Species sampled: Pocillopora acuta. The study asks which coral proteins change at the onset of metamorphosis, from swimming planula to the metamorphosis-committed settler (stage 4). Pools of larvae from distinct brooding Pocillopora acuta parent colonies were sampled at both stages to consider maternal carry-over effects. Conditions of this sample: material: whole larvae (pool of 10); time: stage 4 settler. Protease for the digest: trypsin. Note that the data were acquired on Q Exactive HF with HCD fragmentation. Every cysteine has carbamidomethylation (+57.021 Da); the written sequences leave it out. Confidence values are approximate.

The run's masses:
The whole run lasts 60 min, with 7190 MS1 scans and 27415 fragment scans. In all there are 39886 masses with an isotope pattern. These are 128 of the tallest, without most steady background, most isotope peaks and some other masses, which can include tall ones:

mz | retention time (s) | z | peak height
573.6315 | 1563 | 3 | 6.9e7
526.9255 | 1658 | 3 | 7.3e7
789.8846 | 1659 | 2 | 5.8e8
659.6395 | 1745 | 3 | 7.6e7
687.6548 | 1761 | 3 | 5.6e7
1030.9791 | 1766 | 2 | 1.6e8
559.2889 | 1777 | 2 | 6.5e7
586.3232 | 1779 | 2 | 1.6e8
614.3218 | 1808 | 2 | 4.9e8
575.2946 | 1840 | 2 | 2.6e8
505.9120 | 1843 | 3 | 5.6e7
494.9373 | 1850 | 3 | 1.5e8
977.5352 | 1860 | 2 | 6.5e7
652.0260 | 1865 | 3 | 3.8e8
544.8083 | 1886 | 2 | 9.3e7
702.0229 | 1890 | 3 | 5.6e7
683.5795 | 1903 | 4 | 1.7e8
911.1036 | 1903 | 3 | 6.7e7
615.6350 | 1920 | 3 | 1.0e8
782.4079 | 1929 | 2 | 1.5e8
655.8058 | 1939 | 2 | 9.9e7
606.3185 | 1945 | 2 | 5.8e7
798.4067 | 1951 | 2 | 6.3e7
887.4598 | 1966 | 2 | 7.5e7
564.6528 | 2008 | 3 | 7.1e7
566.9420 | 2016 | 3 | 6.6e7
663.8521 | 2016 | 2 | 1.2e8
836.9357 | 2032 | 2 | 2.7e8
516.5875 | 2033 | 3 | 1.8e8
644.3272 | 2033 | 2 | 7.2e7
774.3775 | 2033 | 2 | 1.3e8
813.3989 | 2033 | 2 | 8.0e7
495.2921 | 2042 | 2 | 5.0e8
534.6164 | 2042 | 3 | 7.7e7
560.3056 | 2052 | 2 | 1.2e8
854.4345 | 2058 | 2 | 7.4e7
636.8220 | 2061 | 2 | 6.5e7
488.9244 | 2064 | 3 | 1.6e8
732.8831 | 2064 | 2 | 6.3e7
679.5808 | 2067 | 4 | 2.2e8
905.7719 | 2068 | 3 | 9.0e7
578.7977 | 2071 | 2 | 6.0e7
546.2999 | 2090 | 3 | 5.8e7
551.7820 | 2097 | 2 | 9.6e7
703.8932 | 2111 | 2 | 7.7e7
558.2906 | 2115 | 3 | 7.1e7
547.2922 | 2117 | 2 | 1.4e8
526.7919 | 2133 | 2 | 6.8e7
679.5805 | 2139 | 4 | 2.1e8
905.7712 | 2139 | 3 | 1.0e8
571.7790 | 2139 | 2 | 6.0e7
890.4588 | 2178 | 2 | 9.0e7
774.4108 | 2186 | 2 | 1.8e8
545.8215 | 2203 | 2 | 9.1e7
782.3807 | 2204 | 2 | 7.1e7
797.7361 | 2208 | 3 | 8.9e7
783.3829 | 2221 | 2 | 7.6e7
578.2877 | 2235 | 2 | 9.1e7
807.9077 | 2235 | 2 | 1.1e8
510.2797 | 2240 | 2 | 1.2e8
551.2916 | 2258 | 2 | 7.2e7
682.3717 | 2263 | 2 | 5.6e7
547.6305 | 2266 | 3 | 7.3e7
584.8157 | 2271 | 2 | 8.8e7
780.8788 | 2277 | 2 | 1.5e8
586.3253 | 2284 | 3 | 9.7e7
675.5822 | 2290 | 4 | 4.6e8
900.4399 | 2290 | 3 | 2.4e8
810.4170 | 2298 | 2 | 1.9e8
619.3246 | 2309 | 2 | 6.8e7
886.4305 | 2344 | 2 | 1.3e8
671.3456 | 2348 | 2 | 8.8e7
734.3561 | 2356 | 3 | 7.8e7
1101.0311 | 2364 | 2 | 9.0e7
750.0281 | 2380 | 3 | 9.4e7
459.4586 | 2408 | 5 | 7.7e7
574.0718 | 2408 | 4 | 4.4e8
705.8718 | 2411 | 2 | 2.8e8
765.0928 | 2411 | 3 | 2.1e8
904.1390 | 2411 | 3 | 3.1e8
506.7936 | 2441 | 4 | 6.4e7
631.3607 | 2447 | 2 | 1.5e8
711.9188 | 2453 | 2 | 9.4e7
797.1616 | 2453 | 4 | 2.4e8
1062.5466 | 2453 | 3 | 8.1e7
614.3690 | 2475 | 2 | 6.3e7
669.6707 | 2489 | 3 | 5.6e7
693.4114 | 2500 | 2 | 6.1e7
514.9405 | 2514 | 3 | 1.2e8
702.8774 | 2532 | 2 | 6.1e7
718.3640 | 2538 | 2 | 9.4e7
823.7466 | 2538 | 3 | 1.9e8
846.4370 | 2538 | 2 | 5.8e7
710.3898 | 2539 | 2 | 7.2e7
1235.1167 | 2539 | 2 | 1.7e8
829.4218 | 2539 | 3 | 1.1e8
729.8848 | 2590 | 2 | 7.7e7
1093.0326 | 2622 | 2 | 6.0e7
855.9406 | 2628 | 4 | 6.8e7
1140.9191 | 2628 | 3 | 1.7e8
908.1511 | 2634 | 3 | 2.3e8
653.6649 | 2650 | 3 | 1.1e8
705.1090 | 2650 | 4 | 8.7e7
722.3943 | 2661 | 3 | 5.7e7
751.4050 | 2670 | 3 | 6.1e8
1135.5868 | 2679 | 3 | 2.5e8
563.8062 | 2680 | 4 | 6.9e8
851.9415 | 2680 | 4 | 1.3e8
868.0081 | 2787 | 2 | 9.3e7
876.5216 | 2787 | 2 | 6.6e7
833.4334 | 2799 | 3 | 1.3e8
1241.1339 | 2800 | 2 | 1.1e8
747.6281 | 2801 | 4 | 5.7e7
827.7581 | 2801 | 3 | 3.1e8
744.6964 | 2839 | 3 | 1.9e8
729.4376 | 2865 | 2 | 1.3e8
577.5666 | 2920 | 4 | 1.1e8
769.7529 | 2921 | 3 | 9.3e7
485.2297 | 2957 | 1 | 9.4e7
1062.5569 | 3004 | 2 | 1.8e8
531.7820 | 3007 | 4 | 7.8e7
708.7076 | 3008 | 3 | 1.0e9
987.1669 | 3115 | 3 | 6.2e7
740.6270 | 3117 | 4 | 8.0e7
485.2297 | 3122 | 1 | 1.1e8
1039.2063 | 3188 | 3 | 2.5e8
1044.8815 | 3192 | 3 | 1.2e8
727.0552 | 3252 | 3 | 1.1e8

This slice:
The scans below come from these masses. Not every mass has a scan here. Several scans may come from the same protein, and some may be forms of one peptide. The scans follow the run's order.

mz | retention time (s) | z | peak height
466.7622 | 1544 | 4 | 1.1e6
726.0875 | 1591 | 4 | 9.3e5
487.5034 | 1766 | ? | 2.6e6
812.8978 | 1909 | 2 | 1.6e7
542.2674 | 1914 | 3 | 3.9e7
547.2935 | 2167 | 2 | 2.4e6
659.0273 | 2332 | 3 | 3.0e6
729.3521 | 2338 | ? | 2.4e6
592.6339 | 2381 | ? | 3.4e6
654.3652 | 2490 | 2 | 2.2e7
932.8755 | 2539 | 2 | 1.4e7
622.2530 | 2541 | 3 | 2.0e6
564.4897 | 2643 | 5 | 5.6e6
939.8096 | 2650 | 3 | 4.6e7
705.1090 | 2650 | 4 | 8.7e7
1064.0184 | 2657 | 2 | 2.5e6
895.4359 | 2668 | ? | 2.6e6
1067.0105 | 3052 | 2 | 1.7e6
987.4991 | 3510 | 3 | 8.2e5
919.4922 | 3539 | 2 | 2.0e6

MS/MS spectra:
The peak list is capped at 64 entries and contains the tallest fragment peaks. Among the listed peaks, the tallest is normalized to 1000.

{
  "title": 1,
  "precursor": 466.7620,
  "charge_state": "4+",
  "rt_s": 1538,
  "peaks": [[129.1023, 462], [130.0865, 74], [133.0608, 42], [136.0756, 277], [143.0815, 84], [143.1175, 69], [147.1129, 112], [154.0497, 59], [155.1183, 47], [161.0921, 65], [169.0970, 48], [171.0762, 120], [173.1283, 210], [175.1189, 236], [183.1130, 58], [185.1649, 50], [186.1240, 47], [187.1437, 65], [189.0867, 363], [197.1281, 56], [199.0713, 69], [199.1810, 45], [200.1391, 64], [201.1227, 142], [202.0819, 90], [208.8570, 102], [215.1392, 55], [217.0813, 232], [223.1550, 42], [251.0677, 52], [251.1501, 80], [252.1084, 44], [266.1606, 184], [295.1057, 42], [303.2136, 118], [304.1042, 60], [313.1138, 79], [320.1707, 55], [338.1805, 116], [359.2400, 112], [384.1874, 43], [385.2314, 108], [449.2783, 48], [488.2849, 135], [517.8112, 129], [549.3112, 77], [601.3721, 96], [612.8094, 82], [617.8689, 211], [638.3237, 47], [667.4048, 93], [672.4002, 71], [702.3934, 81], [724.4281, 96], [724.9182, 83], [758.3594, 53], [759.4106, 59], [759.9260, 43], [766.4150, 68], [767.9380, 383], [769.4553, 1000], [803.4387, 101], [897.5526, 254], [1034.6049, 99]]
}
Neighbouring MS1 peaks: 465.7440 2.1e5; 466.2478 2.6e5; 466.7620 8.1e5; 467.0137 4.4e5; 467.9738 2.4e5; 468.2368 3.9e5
Peak labels: 175.1189 y1 +R; 359.2400 y3 +AL; 488.2849 y4 +E; 601.3721 y5 +L; 672.4002 y6 +A; 769.4553 y7 +P; 385.2314 y7^2; 897.5526 y8 +K; 449.2783 y8^2; 1034.6049 y9 +H; 517.8112 y9^2; 617.8689 y11^2 +SL; 667.4048 y12^2 +V; 724.4281 y13^2 +N; 767.9380 y14^2 +S; 201.1227 b2 +LS; 759.4106 y14-NH3^2; 183.1130 b2-H2O; 173.1283 a2; 169.0970 internal PA; 189.0867 internal SE-CO; 199.0713 internal SE-H2O; 202.0819 internal SN; 217.0813 internal SE; 223.1550 internal LH-CO; 251.1501 internal LH; 266.1606 internal HK; 320.1707 internal SLH-H2O; 338.1805 internal SLH
Likeliest peptide: LSESNVSLHKPALEALR [high, 99%]

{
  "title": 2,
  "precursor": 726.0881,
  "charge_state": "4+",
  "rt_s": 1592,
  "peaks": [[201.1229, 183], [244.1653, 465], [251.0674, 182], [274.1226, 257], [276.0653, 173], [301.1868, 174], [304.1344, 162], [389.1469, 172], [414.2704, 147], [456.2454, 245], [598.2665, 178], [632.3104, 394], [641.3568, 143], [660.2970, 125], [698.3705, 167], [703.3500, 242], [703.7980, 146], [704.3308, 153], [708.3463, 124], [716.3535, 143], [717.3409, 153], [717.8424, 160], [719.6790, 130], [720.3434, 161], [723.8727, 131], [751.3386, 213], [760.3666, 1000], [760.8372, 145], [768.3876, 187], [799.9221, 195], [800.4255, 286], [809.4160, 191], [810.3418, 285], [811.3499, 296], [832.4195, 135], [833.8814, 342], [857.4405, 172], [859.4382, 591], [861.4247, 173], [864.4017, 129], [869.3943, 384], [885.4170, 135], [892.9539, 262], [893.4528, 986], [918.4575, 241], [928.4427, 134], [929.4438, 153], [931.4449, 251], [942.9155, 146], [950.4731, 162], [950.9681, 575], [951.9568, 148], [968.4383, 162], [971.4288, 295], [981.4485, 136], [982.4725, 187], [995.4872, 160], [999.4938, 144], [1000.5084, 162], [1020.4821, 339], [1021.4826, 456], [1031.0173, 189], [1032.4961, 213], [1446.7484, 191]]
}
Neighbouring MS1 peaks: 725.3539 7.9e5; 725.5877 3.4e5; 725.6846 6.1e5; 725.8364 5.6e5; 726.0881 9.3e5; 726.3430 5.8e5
Peak labels: 632.3104 y6; 703.3500 y7 +A; 760.3666 y8 +G; 859.4382 y9 +V; 716.3535 y21^3; 201.1229 b2 +LS; 660.2970 b12^2; 703.7980 b13^2 +S; 833.8814 b15^2 +IF; 869.3943 b16^2 +A; 942.9155 b17^2 +M[+15.9949]; 971.4288 b18^2 +G; 885.4170 b26^3; 950.9681 y19-H2O^2; 1000.5084 y20-H2O^2; 751.3386 b14-H2O^2; 304.1344 internal M[+15.9949]GV
Likeliest peptide: LSHDNDAEVSHNSIFAM[+15.9949]GVVGAGTNNAR as its M+2 isotope [fairly high, 90%]

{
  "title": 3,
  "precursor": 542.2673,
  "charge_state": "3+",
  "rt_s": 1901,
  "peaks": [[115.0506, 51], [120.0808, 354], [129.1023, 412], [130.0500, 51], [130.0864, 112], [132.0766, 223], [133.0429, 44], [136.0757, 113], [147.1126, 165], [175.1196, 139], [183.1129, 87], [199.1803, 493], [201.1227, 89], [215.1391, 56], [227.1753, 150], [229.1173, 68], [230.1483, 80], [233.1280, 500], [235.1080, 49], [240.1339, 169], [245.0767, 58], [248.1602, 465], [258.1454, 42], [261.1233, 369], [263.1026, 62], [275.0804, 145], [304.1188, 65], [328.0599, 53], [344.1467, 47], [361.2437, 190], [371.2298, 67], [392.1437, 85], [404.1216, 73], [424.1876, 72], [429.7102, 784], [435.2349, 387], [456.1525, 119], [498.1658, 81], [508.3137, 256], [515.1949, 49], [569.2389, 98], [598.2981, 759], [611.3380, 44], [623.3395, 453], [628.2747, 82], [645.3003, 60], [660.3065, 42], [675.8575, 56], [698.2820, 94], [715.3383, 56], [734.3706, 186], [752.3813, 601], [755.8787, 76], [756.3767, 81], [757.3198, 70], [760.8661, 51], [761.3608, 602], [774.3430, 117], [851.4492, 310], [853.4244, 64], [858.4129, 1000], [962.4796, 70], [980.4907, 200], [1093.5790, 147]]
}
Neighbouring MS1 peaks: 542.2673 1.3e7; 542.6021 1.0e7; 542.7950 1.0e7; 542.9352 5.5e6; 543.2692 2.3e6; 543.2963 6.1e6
Peak labels: 147.1126 y1 +K; 248.1602 y2 +T; 361.2437 y3 +L; 508.3137 y4 +F; 623.3395 y5 +D; 752.3813 y6 +E; 851.4492 y7 +V; 980.4907 y8 +E; 1093.5790 y9 +I; 611.3380 y10^2 +K; 675.8575 y11^2 +E; 755.8787 y12^2 +C; 275.0804 b2 +NC; 404.1216 b3 +E; 645.3003 b5 +KI; 774.3430 b6 +E; 129.1023 y1-H2O; 130.0864 y1-NH3; 230.1483 y2-H2O; 734.3706 y6-H2O; 962.4796 y8-H2O; 515.1949 b4-NH3; 628.2747 b5-NH3; 757.3198 b6-NH3; 344.1467 internal VED; 371.2298 internal EKI; 392.1437 internal EDF; 120.0808 immonium F; 133.0429 immonium C(cam); 756.3767 y12^2 isotope
Likeliest peptide: NCEKIEVEDFLTK [high, 99%]

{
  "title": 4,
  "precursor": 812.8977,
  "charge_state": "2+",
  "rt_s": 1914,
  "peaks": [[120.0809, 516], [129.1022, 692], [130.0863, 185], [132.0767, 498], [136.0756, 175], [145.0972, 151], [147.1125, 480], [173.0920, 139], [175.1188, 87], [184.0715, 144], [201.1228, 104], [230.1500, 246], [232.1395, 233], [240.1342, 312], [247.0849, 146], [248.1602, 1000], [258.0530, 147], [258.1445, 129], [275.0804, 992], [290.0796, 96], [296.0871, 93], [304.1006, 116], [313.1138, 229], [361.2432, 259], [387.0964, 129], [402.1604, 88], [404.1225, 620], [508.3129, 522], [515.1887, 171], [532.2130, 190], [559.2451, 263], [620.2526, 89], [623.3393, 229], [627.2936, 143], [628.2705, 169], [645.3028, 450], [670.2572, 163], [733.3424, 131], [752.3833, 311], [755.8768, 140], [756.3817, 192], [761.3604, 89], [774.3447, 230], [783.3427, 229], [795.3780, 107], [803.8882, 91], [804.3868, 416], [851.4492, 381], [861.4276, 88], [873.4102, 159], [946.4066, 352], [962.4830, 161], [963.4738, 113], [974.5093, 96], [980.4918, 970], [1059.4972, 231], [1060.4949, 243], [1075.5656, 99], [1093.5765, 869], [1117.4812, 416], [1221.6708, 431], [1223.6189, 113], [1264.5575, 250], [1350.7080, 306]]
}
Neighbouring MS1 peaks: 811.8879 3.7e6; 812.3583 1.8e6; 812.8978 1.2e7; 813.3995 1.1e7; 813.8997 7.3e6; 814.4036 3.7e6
Same neutral mass as scan 3, at another charge and at about the same time. Recurring here: scan 3's y3, y4, y5, y6, y7, y8, y9 and y12^2.
Peak labels: 147.1125 y1 +K; 248.1602 y2 +T; 361.2432 y3 +L; 508.3129 y4 +F; 623.3393 y5 +D; 752.3833 y6 +E; 851.4492 y7 +V; 980.4918 y8 +E; 1093.5765 y9 +I; 1221.6708 y10 +K; 1350.7080 y11 +E; 755.8768 y12^2 +C; 275.0804 b2 +NC; 404.1225 b3 +E; 532.2130 b4 +K; 645.3028 b5 +I; 774.3447 b6 +E; 873.4102 b7 +V; 1117.4812 b9 +ED; 559.2451 b9^2; 1264.5575 b10 +F; 129.1022 y1-H2O; 130.0863 y1-NH3; 230.1500 y2-H2O; 962.4830 y8-H2O; 963.4738 y8-NH3; 1075.5656 y9-H2O; 258.0530 b2-NH3; 387.0964 b3-NH3; 515.1887 b4-NH3; 627.2936 b5-H2O; 628.2705 b5-NH3; 247.0849 a2; 803.8882 parent-H2O^2; 804.3868 parent-NH3^2; 240.1342 internal EK-H2O; 258.1445 internal EK; 290.0796 internal CE; 120.0809 immonium F; 756.3817 y12^2 isotope
Likeliest peptide: NCEKIEVEDFLTK [high, 99%]

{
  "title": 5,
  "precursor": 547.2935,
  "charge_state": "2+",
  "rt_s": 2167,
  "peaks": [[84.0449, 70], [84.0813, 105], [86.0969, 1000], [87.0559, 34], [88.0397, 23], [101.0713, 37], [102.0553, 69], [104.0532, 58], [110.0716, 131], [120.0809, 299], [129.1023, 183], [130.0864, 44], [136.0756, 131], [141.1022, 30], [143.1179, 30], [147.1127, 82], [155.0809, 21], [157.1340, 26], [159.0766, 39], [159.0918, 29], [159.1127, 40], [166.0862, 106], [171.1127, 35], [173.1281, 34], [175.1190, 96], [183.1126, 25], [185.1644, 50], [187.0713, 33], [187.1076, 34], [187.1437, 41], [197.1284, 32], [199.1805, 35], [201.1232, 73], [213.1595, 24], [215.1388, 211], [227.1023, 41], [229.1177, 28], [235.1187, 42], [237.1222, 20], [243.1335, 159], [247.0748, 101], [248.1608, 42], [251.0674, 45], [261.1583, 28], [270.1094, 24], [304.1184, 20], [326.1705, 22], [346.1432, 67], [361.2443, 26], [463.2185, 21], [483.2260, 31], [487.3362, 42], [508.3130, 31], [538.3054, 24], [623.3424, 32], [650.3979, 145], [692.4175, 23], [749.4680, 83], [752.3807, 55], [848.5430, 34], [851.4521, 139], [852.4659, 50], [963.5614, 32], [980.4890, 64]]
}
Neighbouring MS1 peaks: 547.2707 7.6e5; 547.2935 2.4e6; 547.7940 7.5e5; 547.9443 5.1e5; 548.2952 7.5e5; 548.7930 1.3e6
Compared with scan 3, this peptide measures about 531.21 Da lighter. The peaks in common include that scan's y1, y2, y3, y4, y5, y6, y7 and y8. Shifted by that mass: scan 3's b6 to 243.1335 (b2 here).
Peak labels: 147.1127 y1 +K; 248.1608 y2 +T; 361.2443 y3 +L; 508.3130 y4 +F; 623.3424 y5 +D; 752.3807 y6 +E; 851.4521 y7 +V; 980.4890 y8 +E; 243.1335 b2 +IE; 129.1023 y1-H2O; 130.0864 y1-NH3; 215.1388 a2; 201.1232 internal EV-CO; 229.1177 internal EV; 261.1583 internal FL; 84.0449 immonium E-H2O; 84.0813 immonium K-NH3; 86.0969 immonium L/I; 88.0397 immonium D; 102.0553 immonium E; 120.0809 immonium F
Likeliest peptide: IEVEDFLTK [high, 99%]

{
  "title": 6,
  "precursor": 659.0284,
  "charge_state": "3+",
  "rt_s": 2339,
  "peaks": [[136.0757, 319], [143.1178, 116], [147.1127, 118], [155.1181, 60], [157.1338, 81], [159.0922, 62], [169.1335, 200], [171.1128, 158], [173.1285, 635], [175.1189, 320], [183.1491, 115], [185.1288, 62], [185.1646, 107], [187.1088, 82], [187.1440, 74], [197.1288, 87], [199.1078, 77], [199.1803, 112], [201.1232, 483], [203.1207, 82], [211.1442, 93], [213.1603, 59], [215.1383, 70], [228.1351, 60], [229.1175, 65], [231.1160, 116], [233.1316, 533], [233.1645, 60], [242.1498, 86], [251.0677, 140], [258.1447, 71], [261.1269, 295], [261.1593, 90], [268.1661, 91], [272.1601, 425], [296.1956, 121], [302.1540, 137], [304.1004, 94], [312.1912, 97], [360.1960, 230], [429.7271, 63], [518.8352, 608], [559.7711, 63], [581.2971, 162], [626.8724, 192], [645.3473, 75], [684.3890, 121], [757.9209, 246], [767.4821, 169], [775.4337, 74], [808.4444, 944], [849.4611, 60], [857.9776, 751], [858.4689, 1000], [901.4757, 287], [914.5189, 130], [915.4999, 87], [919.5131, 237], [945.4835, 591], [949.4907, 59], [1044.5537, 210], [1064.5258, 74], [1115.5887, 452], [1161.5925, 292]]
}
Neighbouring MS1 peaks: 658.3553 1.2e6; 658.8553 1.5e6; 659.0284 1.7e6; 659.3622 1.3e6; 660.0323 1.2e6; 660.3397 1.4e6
Peak labels: 175.1189 y1 +R; 767.4821 y7; 518.8352 y9^2 +LR; 626.8724 y11^2 +TD; 684.3890 y12^2 +D; 757.9209 y13^2 +F; 808.4444 y14^2 +T; 857.9776 y15^2 +V; 914.5189 y16^2 +L; 261.1269 b2 +M[+15.9949]L; 360.1960 b3 +V; 849.4611 y15-NH3^2; 197.1288 b2-CH4SO; 296.1956 b3-CH4SO; 233.1316 a2
Likeliest peptide: M[+15.9949]LVTFDTDLRPLPVSVR [high, 99%]

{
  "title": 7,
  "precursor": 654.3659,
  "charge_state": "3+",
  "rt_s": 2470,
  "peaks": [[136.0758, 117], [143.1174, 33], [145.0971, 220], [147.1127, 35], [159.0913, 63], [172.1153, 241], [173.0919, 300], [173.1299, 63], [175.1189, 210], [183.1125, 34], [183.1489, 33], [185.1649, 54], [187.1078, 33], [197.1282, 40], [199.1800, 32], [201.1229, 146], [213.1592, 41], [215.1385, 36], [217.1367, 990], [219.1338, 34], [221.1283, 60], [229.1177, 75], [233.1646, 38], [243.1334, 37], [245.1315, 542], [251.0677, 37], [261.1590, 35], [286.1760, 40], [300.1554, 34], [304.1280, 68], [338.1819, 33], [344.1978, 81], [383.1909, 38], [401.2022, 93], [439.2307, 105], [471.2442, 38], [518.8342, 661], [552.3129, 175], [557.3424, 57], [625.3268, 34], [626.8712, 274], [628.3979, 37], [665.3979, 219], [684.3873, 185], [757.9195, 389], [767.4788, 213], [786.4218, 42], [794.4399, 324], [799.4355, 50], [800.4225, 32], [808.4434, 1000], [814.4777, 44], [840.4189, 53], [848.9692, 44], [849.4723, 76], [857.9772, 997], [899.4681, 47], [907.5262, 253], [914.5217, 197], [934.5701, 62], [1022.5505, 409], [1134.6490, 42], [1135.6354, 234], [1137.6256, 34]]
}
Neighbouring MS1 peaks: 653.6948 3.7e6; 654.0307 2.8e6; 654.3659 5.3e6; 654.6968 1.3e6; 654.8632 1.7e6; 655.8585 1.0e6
Peak labels: 175.1189 y1 +R; 557.3424 y5; 767.4788 y7 +PL; 518.8342 y9^2 +LR; 626.8712 y11^2 +TD; 684.3873 y12^2 +D; 757.9195 y13^2 +F; 808.4434 y14^2 +T; 857.9772 y15^2 +V; 914.5217 y16^2 +L; 245.1315 b2 +ML; 344.1978 b3 +V; 799.4355 y14-H2O^2; 848.9692 y15-H2O^2; 849.4723 y15-NH3^2; 217.1367 a2; 173.1299 internal VT-CO; 183.1125 internal VT-H2O; 185.1649 internal LV-CO; 187.1078 internal VS; 197.1282 internal PV; 201.1229 internal VT; 213.1592 internal LV; 229.1177 internal DL; 286.1760 internal VSV
Likeliest peptide: MLVTFDTDLRPLPVSVR as its M+2 isotope [high, 99%]

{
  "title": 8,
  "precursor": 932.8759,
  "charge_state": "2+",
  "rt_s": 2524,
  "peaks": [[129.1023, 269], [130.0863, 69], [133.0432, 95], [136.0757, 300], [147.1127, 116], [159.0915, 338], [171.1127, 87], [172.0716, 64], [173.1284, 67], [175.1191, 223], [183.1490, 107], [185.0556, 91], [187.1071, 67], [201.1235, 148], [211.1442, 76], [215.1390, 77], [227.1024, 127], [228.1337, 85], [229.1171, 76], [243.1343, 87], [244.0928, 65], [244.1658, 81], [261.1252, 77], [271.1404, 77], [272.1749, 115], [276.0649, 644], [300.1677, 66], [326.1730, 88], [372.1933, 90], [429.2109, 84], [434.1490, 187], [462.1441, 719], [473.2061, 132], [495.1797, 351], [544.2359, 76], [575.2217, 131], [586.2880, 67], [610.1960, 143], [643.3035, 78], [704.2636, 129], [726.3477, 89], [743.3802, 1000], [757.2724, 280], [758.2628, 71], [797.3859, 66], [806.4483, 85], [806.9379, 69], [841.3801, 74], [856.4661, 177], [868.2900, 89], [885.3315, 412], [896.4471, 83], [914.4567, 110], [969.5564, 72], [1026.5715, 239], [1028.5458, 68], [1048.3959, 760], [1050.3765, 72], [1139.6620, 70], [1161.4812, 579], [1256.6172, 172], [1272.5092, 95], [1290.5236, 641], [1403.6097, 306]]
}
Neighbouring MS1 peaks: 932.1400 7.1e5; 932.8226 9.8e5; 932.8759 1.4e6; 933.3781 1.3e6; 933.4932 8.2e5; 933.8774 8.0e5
Peak labels: 175.1191 y1 +R; 495.1797 y3 +CC; 757.2724 y5 +FD; 885.3315 y6 +Q; 1048.3959 y7 +Y; 1161.4812 y8 +L; 1290.5236 y9 +E; 1403.6097 y10 +L; 276.0649 b2 +CD; 462.1441 b3 +W; 575.2217 b4 +L; 704.2636 b5 +E; 1272.5092 y9-H2O; 133.0432 a1; 434.1490 a3; 215.1390 internal LE-CO; 243.1343 internal LE; 272.1749 internal WL-CO; 300.1677 internal WL; 429.2109 internal WLE; 544.2359 internal DWLE; 136.0757 immonium Y; 159.0915 immonium W
Likeliest peptide: CDWLELYQFDCCR [high, 99%]

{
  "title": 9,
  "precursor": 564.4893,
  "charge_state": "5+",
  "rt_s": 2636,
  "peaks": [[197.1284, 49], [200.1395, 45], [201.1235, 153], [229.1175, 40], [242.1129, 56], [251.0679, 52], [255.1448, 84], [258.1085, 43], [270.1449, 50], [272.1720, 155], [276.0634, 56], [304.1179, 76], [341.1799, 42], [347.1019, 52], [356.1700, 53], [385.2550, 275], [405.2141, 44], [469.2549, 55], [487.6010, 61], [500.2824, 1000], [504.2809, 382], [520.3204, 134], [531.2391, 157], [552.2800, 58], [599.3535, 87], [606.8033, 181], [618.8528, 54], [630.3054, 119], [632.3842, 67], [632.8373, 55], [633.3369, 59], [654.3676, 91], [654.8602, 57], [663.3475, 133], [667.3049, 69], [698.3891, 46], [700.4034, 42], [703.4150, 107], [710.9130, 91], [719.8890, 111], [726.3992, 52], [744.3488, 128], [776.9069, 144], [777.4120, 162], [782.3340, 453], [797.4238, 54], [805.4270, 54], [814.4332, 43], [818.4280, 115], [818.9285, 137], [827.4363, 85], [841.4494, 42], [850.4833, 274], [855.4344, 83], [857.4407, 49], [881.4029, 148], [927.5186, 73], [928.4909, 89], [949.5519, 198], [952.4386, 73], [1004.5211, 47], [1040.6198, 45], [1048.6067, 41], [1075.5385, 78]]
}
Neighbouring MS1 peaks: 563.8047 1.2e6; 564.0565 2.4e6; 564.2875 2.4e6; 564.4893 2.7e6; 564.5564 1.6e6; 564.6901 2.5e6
Peak labels: 504.2809 y4; 632.3842 y5 +K; 703.4150 y6 +A; 850.4833 y7 +F; 949.5519 y8 +V; 1048.6067 y9 +V; 618.8528 y11^2 +ST; 654.3676 y12^2 +A; 710.9130 y13^2 +L; 405.2141 b3 +KFE; 552.2800 b4 +F; 667.3049 b5 +D; 782.3340 b6 +D; 881.4029 b7 +V; 952.4386 b8 +A; 258.1085 internal AAD; 347.1019 internal ADC
Likeliest peptide: KFEFDDVAADCVLASTVVFAKPPYK as its M+1 isotope [high, 99%]

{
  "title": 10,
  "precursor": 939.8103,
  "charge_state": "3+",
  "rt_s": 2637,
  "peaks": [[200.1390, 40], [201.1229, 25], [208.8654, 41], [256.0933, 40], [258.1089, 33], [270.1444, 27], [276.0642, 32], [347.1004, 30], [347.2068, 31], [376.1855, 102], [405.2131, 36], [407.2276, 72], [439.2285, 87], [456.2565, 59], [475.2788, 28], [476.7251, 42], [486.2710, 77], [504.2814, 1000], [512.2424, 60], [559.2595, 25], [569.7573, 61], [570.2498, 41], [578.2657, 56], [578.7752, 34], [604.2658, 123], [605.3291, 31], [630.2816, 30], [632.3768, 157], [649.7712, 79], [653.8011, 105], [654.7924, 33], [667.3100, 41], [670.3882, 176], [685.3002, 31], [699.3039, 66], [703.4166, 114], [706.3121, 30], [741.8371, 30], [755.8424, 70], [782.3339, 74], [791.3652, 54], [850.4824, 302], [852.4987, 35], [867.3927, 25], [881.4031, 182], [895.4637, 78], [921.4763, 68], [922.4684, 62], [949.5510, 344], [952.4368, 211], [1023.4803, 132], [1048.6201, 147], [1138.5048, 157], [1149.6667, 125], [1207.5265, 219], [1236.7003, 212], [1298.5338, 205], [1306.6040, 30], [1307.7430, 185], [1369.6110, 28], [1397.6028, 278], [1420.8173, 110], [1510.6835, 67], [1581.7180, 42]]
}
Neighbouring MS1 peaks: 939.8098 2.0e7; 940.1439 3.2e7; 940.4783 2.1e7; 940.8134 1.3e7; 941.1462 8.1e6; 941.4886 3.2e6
Peak labels: 407.2276 y3 +PYK; 504.2814 y4 +P; 632.3768 y5 +K; 703.4166 y6 +A; 850.4824 y7 +F; 949.5510 y8 +V; 475.2788 y8^2; 1048.6201 y9 +V; 1149.6667 y10 +T; 1236.7003 y11 +S; 1307.7430 y12 +A; 1420.8173 y13 +L; 405.2131 b3 +KFE; 667.3100 b5 +FD; 782.3339 b6 +D; 881.4031 b7 +V; 952.4368 b8 +A; 476.7251 b8^2; 1023.4803 b9 +A; 512.2424 b9^2; 1138.5048 b10 +D; 569.7573 b10^2; 1298.5338 b11 +C; 649.7712 b11^2; 1397.6028 b12 +V; 699.3039 b12^2; 1510.6835 b13 +L; 755.8424 b13^2; 1581.7180 b14 +A; 791.3652 b14^2; 486.2710 y4-H2O; 1369.6110 a12; 200.1390 internal AK; 201.1229 internal TV; 258.1089 internal AAD; 276.0642 internal DC; 347.1004 internal ADC; 347.2068 internal FAK
Likeliest peptide: KFEFDDVAADCVLASTVVFAKPPYK [high, 99%]

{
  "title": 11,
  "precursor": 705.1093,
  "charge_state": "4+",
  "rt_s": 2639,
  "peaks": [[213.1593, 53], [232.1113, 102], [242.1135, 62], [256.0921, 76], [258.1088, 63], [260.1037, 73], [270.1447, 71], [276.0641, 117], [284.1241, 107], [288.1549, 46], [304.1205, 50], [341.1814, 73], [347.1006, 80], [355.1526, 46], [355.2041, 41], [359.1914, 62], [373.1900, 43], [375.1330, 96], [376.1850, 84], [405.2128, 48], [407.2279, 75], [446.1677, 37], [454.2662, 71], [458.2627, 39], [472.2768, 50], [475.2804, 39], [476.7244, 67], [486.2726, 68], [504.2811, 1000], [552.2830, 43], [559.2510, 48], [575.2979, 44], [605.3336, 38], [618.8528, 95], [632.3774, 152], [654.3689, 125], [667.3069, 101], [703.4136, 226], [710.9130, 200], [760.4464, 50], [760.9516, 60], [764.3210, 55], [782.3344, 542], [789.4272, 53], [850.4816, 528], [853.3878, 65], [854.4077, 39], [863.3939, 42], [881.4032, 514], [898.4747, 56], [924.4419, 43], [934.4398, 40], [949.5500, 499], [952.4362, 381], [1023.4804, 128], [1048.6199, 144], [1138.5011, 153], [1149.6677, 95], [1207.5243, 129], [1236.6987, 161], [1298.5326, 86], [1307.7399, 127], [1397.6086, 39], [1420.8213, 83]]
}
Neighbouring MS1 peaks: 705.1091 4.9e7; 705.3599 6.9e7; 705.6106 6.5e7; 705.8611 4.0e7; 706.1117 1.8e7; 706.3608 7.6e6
The same neutral mass as scan 10, in a different charge state and at about the same time. Recurring here: that scan's y7, y8, y8^2, y9, y10, y11, y12 and y13.
Peak labels: 407.2279 y3 +PYK; 504.2811 y4 +P; 632.3774 y5 +K; 703.4136 y6 +A; 850.4816 y7 +F; 949.5500 y8 +V; 475.2804 y8^2; 1048.6199 y9 +V; 1149.6677 y10 +T; 1236.6987 y11 +S; 618.8528 y11^2; 1307.7399 y12 +A; 654.3689 y12^2; 1420.8213 y13 +L; 710.9130 y13^2; 760.4464 y14^2 +V; 405.2128 b3 +KFE; 552.2830 b4 +F; 667.3069 b5 +D; 782.3344 b6 +D; 881.4032 b7 +V; 952.4362 b8 +A; 476.7244 b8^2; 1023.4804 b9 +A; 1138.5011 b10 +D; 1298.5326 b11 +C; 1397.6086 b12 +V; 486.2726 y4-H2O; 764.3210 b6-H2O; 863.3939 b7-H2O; 924.4419 a8; 213.1593 internal VL; 232.1113 internal CV-CO; 258.1088 internal AAD; 260.1037 internal CV; 270.1447 internal STV-H2O; 276.0641 internal DC; 288.1549 internal STV; 347.1006 internal ADC; 359.1914 internal ASTV; 373.1900 internal CVL; 375.1330 internal DCV; 446.1677 internal ADCV; 760.9516 y14^2 isotope
Likeliest peptide: KFEFDDVAADCVLASTVVFAKPPYK [high, 99%]

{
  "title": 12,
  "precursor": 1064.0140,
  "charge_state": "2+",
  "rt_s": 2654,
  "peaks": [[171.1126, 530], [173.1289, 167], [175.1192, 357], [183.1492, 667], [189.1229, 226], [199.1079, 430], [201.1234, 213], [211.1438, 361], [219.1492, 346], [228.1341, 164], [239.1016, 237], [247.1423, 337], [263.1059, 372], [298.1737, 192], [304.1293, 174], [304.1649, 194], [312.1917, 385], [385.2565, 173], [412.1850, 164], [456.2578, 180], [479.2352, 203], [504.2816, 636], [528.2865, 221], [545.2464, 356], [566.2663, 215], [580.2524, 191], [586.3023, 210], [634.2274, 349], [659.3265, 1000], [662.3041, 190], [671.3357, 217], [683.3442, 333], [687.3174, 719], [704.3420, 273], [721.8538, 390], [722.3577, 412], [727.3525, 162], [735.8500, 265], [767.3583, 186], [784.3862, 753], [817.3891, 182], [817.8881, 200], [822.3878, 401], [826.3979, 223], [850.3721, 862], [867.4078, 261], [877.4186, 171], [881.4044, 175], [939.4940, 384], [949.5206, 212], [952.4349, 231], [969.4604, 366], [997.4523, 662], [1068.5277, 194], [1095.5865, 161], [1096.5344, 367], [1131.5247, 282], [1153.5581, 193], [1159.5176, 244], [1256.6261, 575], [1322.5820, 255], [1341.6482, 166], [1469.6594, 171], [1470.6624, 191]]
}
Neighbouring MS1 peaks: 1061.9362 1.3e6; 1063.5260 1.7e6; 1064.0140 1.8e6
Peak labels: none
Likeliest peptide: none found

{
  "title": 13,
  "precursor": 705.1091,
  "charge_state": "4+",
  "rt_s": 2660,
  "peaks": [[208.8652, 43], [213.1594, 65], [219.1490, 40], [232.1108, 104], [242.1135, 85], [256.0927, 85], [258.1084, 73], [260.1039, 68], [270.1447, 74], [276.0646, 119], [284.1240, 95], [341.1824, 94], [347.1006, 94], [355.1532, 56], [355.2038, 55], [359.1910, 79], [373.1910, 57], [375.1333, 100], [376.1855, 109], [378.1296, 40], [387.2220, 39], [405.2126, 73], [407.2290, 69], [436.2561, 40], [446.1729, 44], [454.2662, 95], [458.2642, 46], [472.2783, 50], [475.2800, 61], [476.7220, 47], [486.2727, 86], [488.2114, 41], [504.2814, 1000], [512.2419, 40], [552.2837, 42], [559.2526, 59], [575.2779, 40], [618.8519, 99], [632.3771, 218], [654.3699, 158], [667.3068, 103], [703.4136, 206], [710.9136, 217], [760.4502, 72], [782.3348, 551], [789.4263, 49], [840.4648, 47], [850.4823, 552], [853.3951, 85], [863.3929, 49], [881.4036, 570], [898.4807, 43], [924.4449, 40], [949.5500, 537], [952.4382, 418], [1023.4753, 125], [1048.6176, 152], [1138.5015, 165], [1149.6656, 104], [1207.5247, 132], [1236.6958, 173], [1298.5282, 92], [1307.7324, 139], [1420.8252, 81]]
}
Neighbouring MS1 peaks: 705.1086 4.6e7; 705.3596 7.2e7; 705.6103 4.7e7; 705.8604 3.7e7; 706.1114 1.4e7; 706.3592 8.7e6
Same precursor as scan 11 and at about the same time. Recurring here: that scan's y10, y11, y11^2, y12, y12^2, y13, y13^2 and y14^2.
Peak labels: 407.2290 y3 +PYK; 504.2814 y4 +P; 632.3771 y5 +K; 703.4136 y6 +A; 850.4823 y7 +F; 949.5500 y8 +V; 475.2800 y8^2; 1048.6176 y9 +V; 1149.6656 y10 +T; 1236.6958 y11 +S; 618.8519 y11^2; 1307.7324 y12 +A; 654.3699 y12^2; 1420.8252 y13 +L; 710.9136 y13^2; 760.4502 y14^2 +V; 840.4648 y15^2 +C; 405.2126 b3 +KFE; 552.2837 b4 +F; 667.3068 b5 +D; 782.3348 b6 +D; 881.4036 b7 +V; 952.4382 b8 +A; 476.7220 b8^2; 1023.4753 b9 +A; 512.2419 b9^2; 1138.5015 b10 +D; 1298.5282 b11 +C; 486.2727 y4-H2O; 863.3929 b7-H2O; 924.4449 a8; 213.1594 internal VL; 232.1108 internal CV-CO; 258.1084 internal AAD; 260.1039 internal CV; 276.0646 internal DC; 347.1006 internal ADC; 359.1910 internal ASTV; 373.1910 internal CVL; 375.1333 internal DCV; 378.1296 internal FDD; 387.2220 internal STVV; 446.1729 internal ADCV
Likeliest peptide: KFEFDDVAADCVLASTVVFAKPPYK [high, 99%]

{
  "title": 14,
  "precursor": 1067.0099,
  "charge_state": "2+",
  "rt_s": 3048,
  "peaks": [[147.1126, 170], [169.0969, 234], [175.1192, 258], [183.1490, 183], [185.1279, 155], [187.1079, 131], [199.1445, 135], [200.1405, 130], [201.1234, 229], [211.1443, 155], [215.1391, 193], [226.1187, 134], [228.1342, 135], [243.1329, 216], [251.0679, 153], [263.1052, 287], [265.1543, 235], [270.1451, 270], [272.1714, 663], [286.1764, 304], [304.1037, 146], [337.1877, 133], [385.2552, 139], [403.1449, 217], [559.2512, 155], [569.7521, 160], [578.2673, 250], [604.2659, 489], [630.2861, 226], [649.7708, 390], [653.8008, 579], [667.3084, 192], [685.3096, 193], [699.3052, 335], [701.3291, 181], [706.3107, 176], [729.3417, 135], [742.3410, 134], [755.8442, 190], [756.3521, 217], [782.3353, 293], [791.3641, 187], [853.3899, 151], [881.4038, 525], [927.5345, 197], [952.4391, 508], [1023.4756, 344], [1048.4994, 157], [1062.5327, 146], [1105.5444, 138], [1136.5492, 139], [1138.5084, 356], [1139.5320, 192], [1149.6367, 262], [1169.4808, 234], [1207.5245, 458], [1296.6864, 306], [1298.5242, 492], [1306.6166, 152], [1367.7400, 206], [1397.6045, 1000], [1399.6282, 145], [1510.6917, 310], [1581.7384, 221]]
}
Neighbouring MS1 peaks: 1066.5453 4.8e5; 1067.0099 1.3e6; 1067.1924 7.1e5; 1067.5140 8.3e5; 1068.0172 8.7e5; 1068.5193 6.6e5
Compared with scan 13, the neutral mass is about 684.40 Da lighter. Recurring here: that scan's b5, b6, b7, b8, b9, b10 and b11. Moved by the same mass: that scan's y8 to 265.1543 (y2 here).
Peak labels: 265.1543 y2 +VF; 667.3084 b5; 782.3353 b6 +D; 881.4038 b7 +V; 952.4391 b8 +A; 1023.4756 b9 +A; 1138.5084 b10 +D; 569.7521 b10^2; 1298.5242 b11 +C; 649.7708 b11^2; 1397.6045 b12 +V; 699.3052 b12^2; 1510.6917 b13 +L; 755.8442 b13^2; 1581.7384 b14 +A; 791.3641 b14^2; 756.3521 b13^2 isotope
Likeliest peptide: KFEFDDVAADCVLASTVVF [high, 98%]

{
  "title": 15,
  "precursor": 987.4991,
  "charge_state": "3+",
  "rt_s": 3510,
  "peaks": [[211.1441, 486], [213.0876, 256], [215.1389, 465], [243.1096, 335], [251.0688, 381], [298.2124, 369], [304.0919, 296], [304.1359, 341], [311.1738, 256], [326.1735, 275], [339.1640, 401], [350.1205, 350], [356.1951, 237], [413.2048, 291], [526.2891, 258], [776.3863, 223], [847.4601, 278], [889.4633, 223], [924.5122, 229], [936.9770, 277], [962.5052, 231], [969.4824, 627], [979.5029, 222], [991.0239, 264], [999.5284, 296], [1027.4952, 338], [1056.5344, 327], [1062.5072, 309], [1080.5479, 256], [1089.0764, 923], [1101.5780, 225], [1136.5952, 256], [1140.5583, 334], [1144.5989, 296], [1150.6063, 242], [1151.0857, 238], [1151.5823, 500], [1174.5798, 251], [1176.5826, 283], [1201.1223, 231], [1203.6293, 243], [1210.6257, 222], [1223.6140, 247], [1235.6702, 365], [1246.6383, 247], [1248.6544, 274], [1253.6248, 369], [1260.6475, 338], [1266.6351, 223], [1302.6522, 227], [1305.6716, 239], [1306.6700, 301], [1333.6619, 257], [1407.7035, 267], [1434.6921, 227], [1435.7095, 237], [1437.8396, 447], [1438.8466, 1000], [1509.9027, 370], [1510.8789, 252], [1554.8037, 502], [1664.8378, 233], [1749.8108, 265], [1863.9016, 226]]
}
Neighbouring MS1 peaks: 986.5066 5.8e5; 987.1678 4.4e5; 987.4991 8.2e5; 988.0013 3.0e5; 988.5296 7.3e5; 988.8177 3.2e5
Peak labels: 776.3863 y7; 889.4633 y8 +L; 1203.6293 y11 +ADK; 1260.6475 y12 +G; 1407.7035 y13 +F; 1664.8378 y16 +N[+0.9840]AA; 1056.5344 y20^2; 1266.6351 y24^2; 243.1096 b2 +QN; 356.1951 b3 +L; 999.5284 y9-H2O; 339.1640 b3-NH3
Likeliest peptide: QNLASSFVNSFVN[+0.9840]AAFGADKLLTEDGNK as its M+2 isotope [low, 50%]; else QNLASSFVNSFVNAAFGADKLLTEDGNK as its M+3 isotope [very low, 25%]; else QNLASSFVN[+0.9840]SFVNAAFGADKLLTEDGNK as its M+2 isotope [very low, 10%]; else something else [very low, 15%]
The extra dalton could be deamidation or an isotope peak.

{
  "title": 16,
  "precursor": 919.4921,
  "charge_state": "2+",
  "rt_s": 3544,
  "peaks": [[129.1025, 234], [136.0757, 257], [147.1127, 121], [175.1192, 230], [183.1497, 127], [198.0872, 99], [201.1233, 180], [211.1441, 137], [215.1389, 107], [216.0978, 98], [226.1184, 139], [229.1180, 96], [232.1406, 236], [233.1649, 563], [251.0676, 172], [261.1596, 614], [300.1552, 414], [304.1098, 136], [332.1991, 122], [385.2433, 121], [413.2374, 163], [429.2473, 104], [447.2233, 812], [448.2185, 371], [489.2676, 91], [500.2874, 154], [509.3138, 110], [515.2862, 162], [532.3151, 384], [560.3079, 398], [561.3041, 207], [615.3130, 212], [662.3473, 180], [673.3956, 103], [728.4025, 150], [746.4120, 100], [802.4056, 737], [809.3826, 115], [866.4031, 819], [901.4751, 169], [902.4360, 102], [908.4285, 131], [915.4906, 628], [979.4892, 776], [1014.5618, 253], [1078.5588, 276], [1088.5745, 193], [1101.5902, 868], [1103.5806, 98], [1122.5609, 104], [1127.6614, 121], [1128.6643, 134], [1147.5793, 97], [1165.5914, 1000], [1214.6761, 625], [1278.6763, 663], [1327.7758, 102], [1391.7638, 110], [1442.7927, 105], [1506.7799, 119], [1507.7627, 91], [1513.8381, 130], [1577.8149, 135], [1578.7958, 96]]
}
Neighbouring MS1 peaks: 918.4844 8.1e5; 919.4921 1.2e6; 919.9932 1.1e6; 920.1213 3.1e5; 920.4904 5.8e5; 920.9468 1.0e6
Peak labels: 175.1192 y1 +R; 232.1406 y2 +G; 448.2185 y4 +SE; 561.3041 y5 +I; 662.3473 y6 +T; 809.3826 y7 +M[+15.9949]; 866.4031 y8 +G; 979.4892 y9 +L; 1078.5588 y10 +V; 1165.5914 y11 +S; 1278.6763 y12 +I; 1391.7638 y13 +I; 1506.7799 y14 +D; 1577.8149 y15 +A; 261.1596 b2 +FL; 332.1991 b3 +A; 447.2233 b4 +D; 560.3079 b5 +I; 673.3956 b6 +I; 802.4056 y8-CH4SO; 915.4906 y9-CH4SO; 1014.5618 y10-CH4SO; 1101.5902 y11-CH4SO; 1147.5793 y11-H2O; 1214.6761 y12-CH4SO; 1442.7927 y14-CH4SO; 233.1649 a2; 532.3151 a5; 201.1233 internal IS; 215.1389 internal TI; 229.1180 internal DI; 300.1552 internal LAD; 413.2374 internal LADI
Likeliest peptide: FLADIISVLGM[+15.9949]TISEGR [high, 99%]

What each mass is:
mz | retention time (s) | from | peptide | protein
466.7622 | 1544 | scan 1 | LSESNVSLHKPALEALR | 26S proteasome non-ATPase regulatory subunit 2 (A0A3M6T9H8)
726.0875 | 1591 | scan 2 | LSHDNDAEVSHNSIFAM[+15.9949]GVVGAGTNNAR as its M+2 isotope | 26S proteasome non-ATPase regulatory subunit 2 (A0A3M6T9H8)
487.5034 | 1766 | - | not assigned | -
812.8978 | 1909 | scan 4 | NCEKIEVEDFLTK | Uncharacterized protein (A0A3M6U8U5)
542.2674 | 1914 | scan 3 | NCEKIEVEDFLTK | Uncharacterized protein (A0A3M6U8U5)
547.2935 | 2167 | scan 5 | IEVEDFLTK | Uncharacterized protein (A0A3M6U8U5)
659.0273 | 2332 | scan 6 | M[+15.9949]LVTFDTDLRPLPVSVR | 26S proteasome non-ATPase regulatory subunit 2 (A0A3M6T9H8)
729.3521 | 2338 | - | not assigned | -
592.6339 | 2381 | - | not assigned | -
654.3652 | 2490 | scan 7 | MLVTFDTDLRPLPVSVR as its M+2 isotope | 26S proteasome non-ATPase regulatory subunit 2 (A0A3M6T9H8)
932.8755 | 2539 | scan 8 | CDWLELYQFDCCR | Uncharacterized protein (A0A3M6U8U5)
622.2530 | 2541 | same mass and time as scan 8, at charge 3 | CDWLELYQFDCCR | Uncharacterized protein (A0A3M6U8U5)
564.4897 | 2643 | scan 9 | KFEFDDVAADCVLASTVVFAKPPYK as its M+1 isotope | Uncharacterized protein (A0A3M6U8U5)
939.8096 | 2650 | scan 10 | KFEFDDVAADCVLASTVVFAKPPYK | Uncharacterized protein (A0A3M6U8U5)
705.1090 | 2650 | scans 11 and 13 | KFEFDDVAADCVLASTVVFAKPPYK | Uncharacterized protein (A0A3M6U8U5)
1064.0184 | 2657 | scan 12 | not assigned | -
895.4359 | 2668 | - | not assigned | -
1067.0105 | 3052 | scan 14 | KFEFDDVAADCVLASTVVF | Uncharacterized protein (A0A3M6U8U5)
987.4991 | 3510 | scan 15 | QNLASSFVNSFVN[+0.9840]AAFGADKLLTEDGNK as its M+2 isotope (uncertain) | 26S proteasome non-ATPase regulatory subunit 2 (A0A3M6T9H8)
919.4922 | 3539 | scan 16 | FLADIISVLGM[+15.9949]TISEGR | 26S proteasome non-ATPase regulatory subunit 2 (A0A3M6T9H8)

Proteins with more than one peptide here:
- Scans 1, 2, 6, 7, 15 and 16: 5 peptides of 26S proteasome non-ATPase regulatory subunit 2 (pdam_00020149, A0A3M6T9H8, Pocillopora damicornis). These scans cover residues 53-69, 111-127, 362-389, 711-738 and 827-843 of its 937 residues.
- Scans 3, 4, 5, 8, 9, 10, 11, 13 and 14: 5 peptides of Uncharacterized protein (pdam_00002946, A0A3M6U8U5, Pocillopora damicornis). These scans cover residues 73-85 and 91-128 of its 177 residues.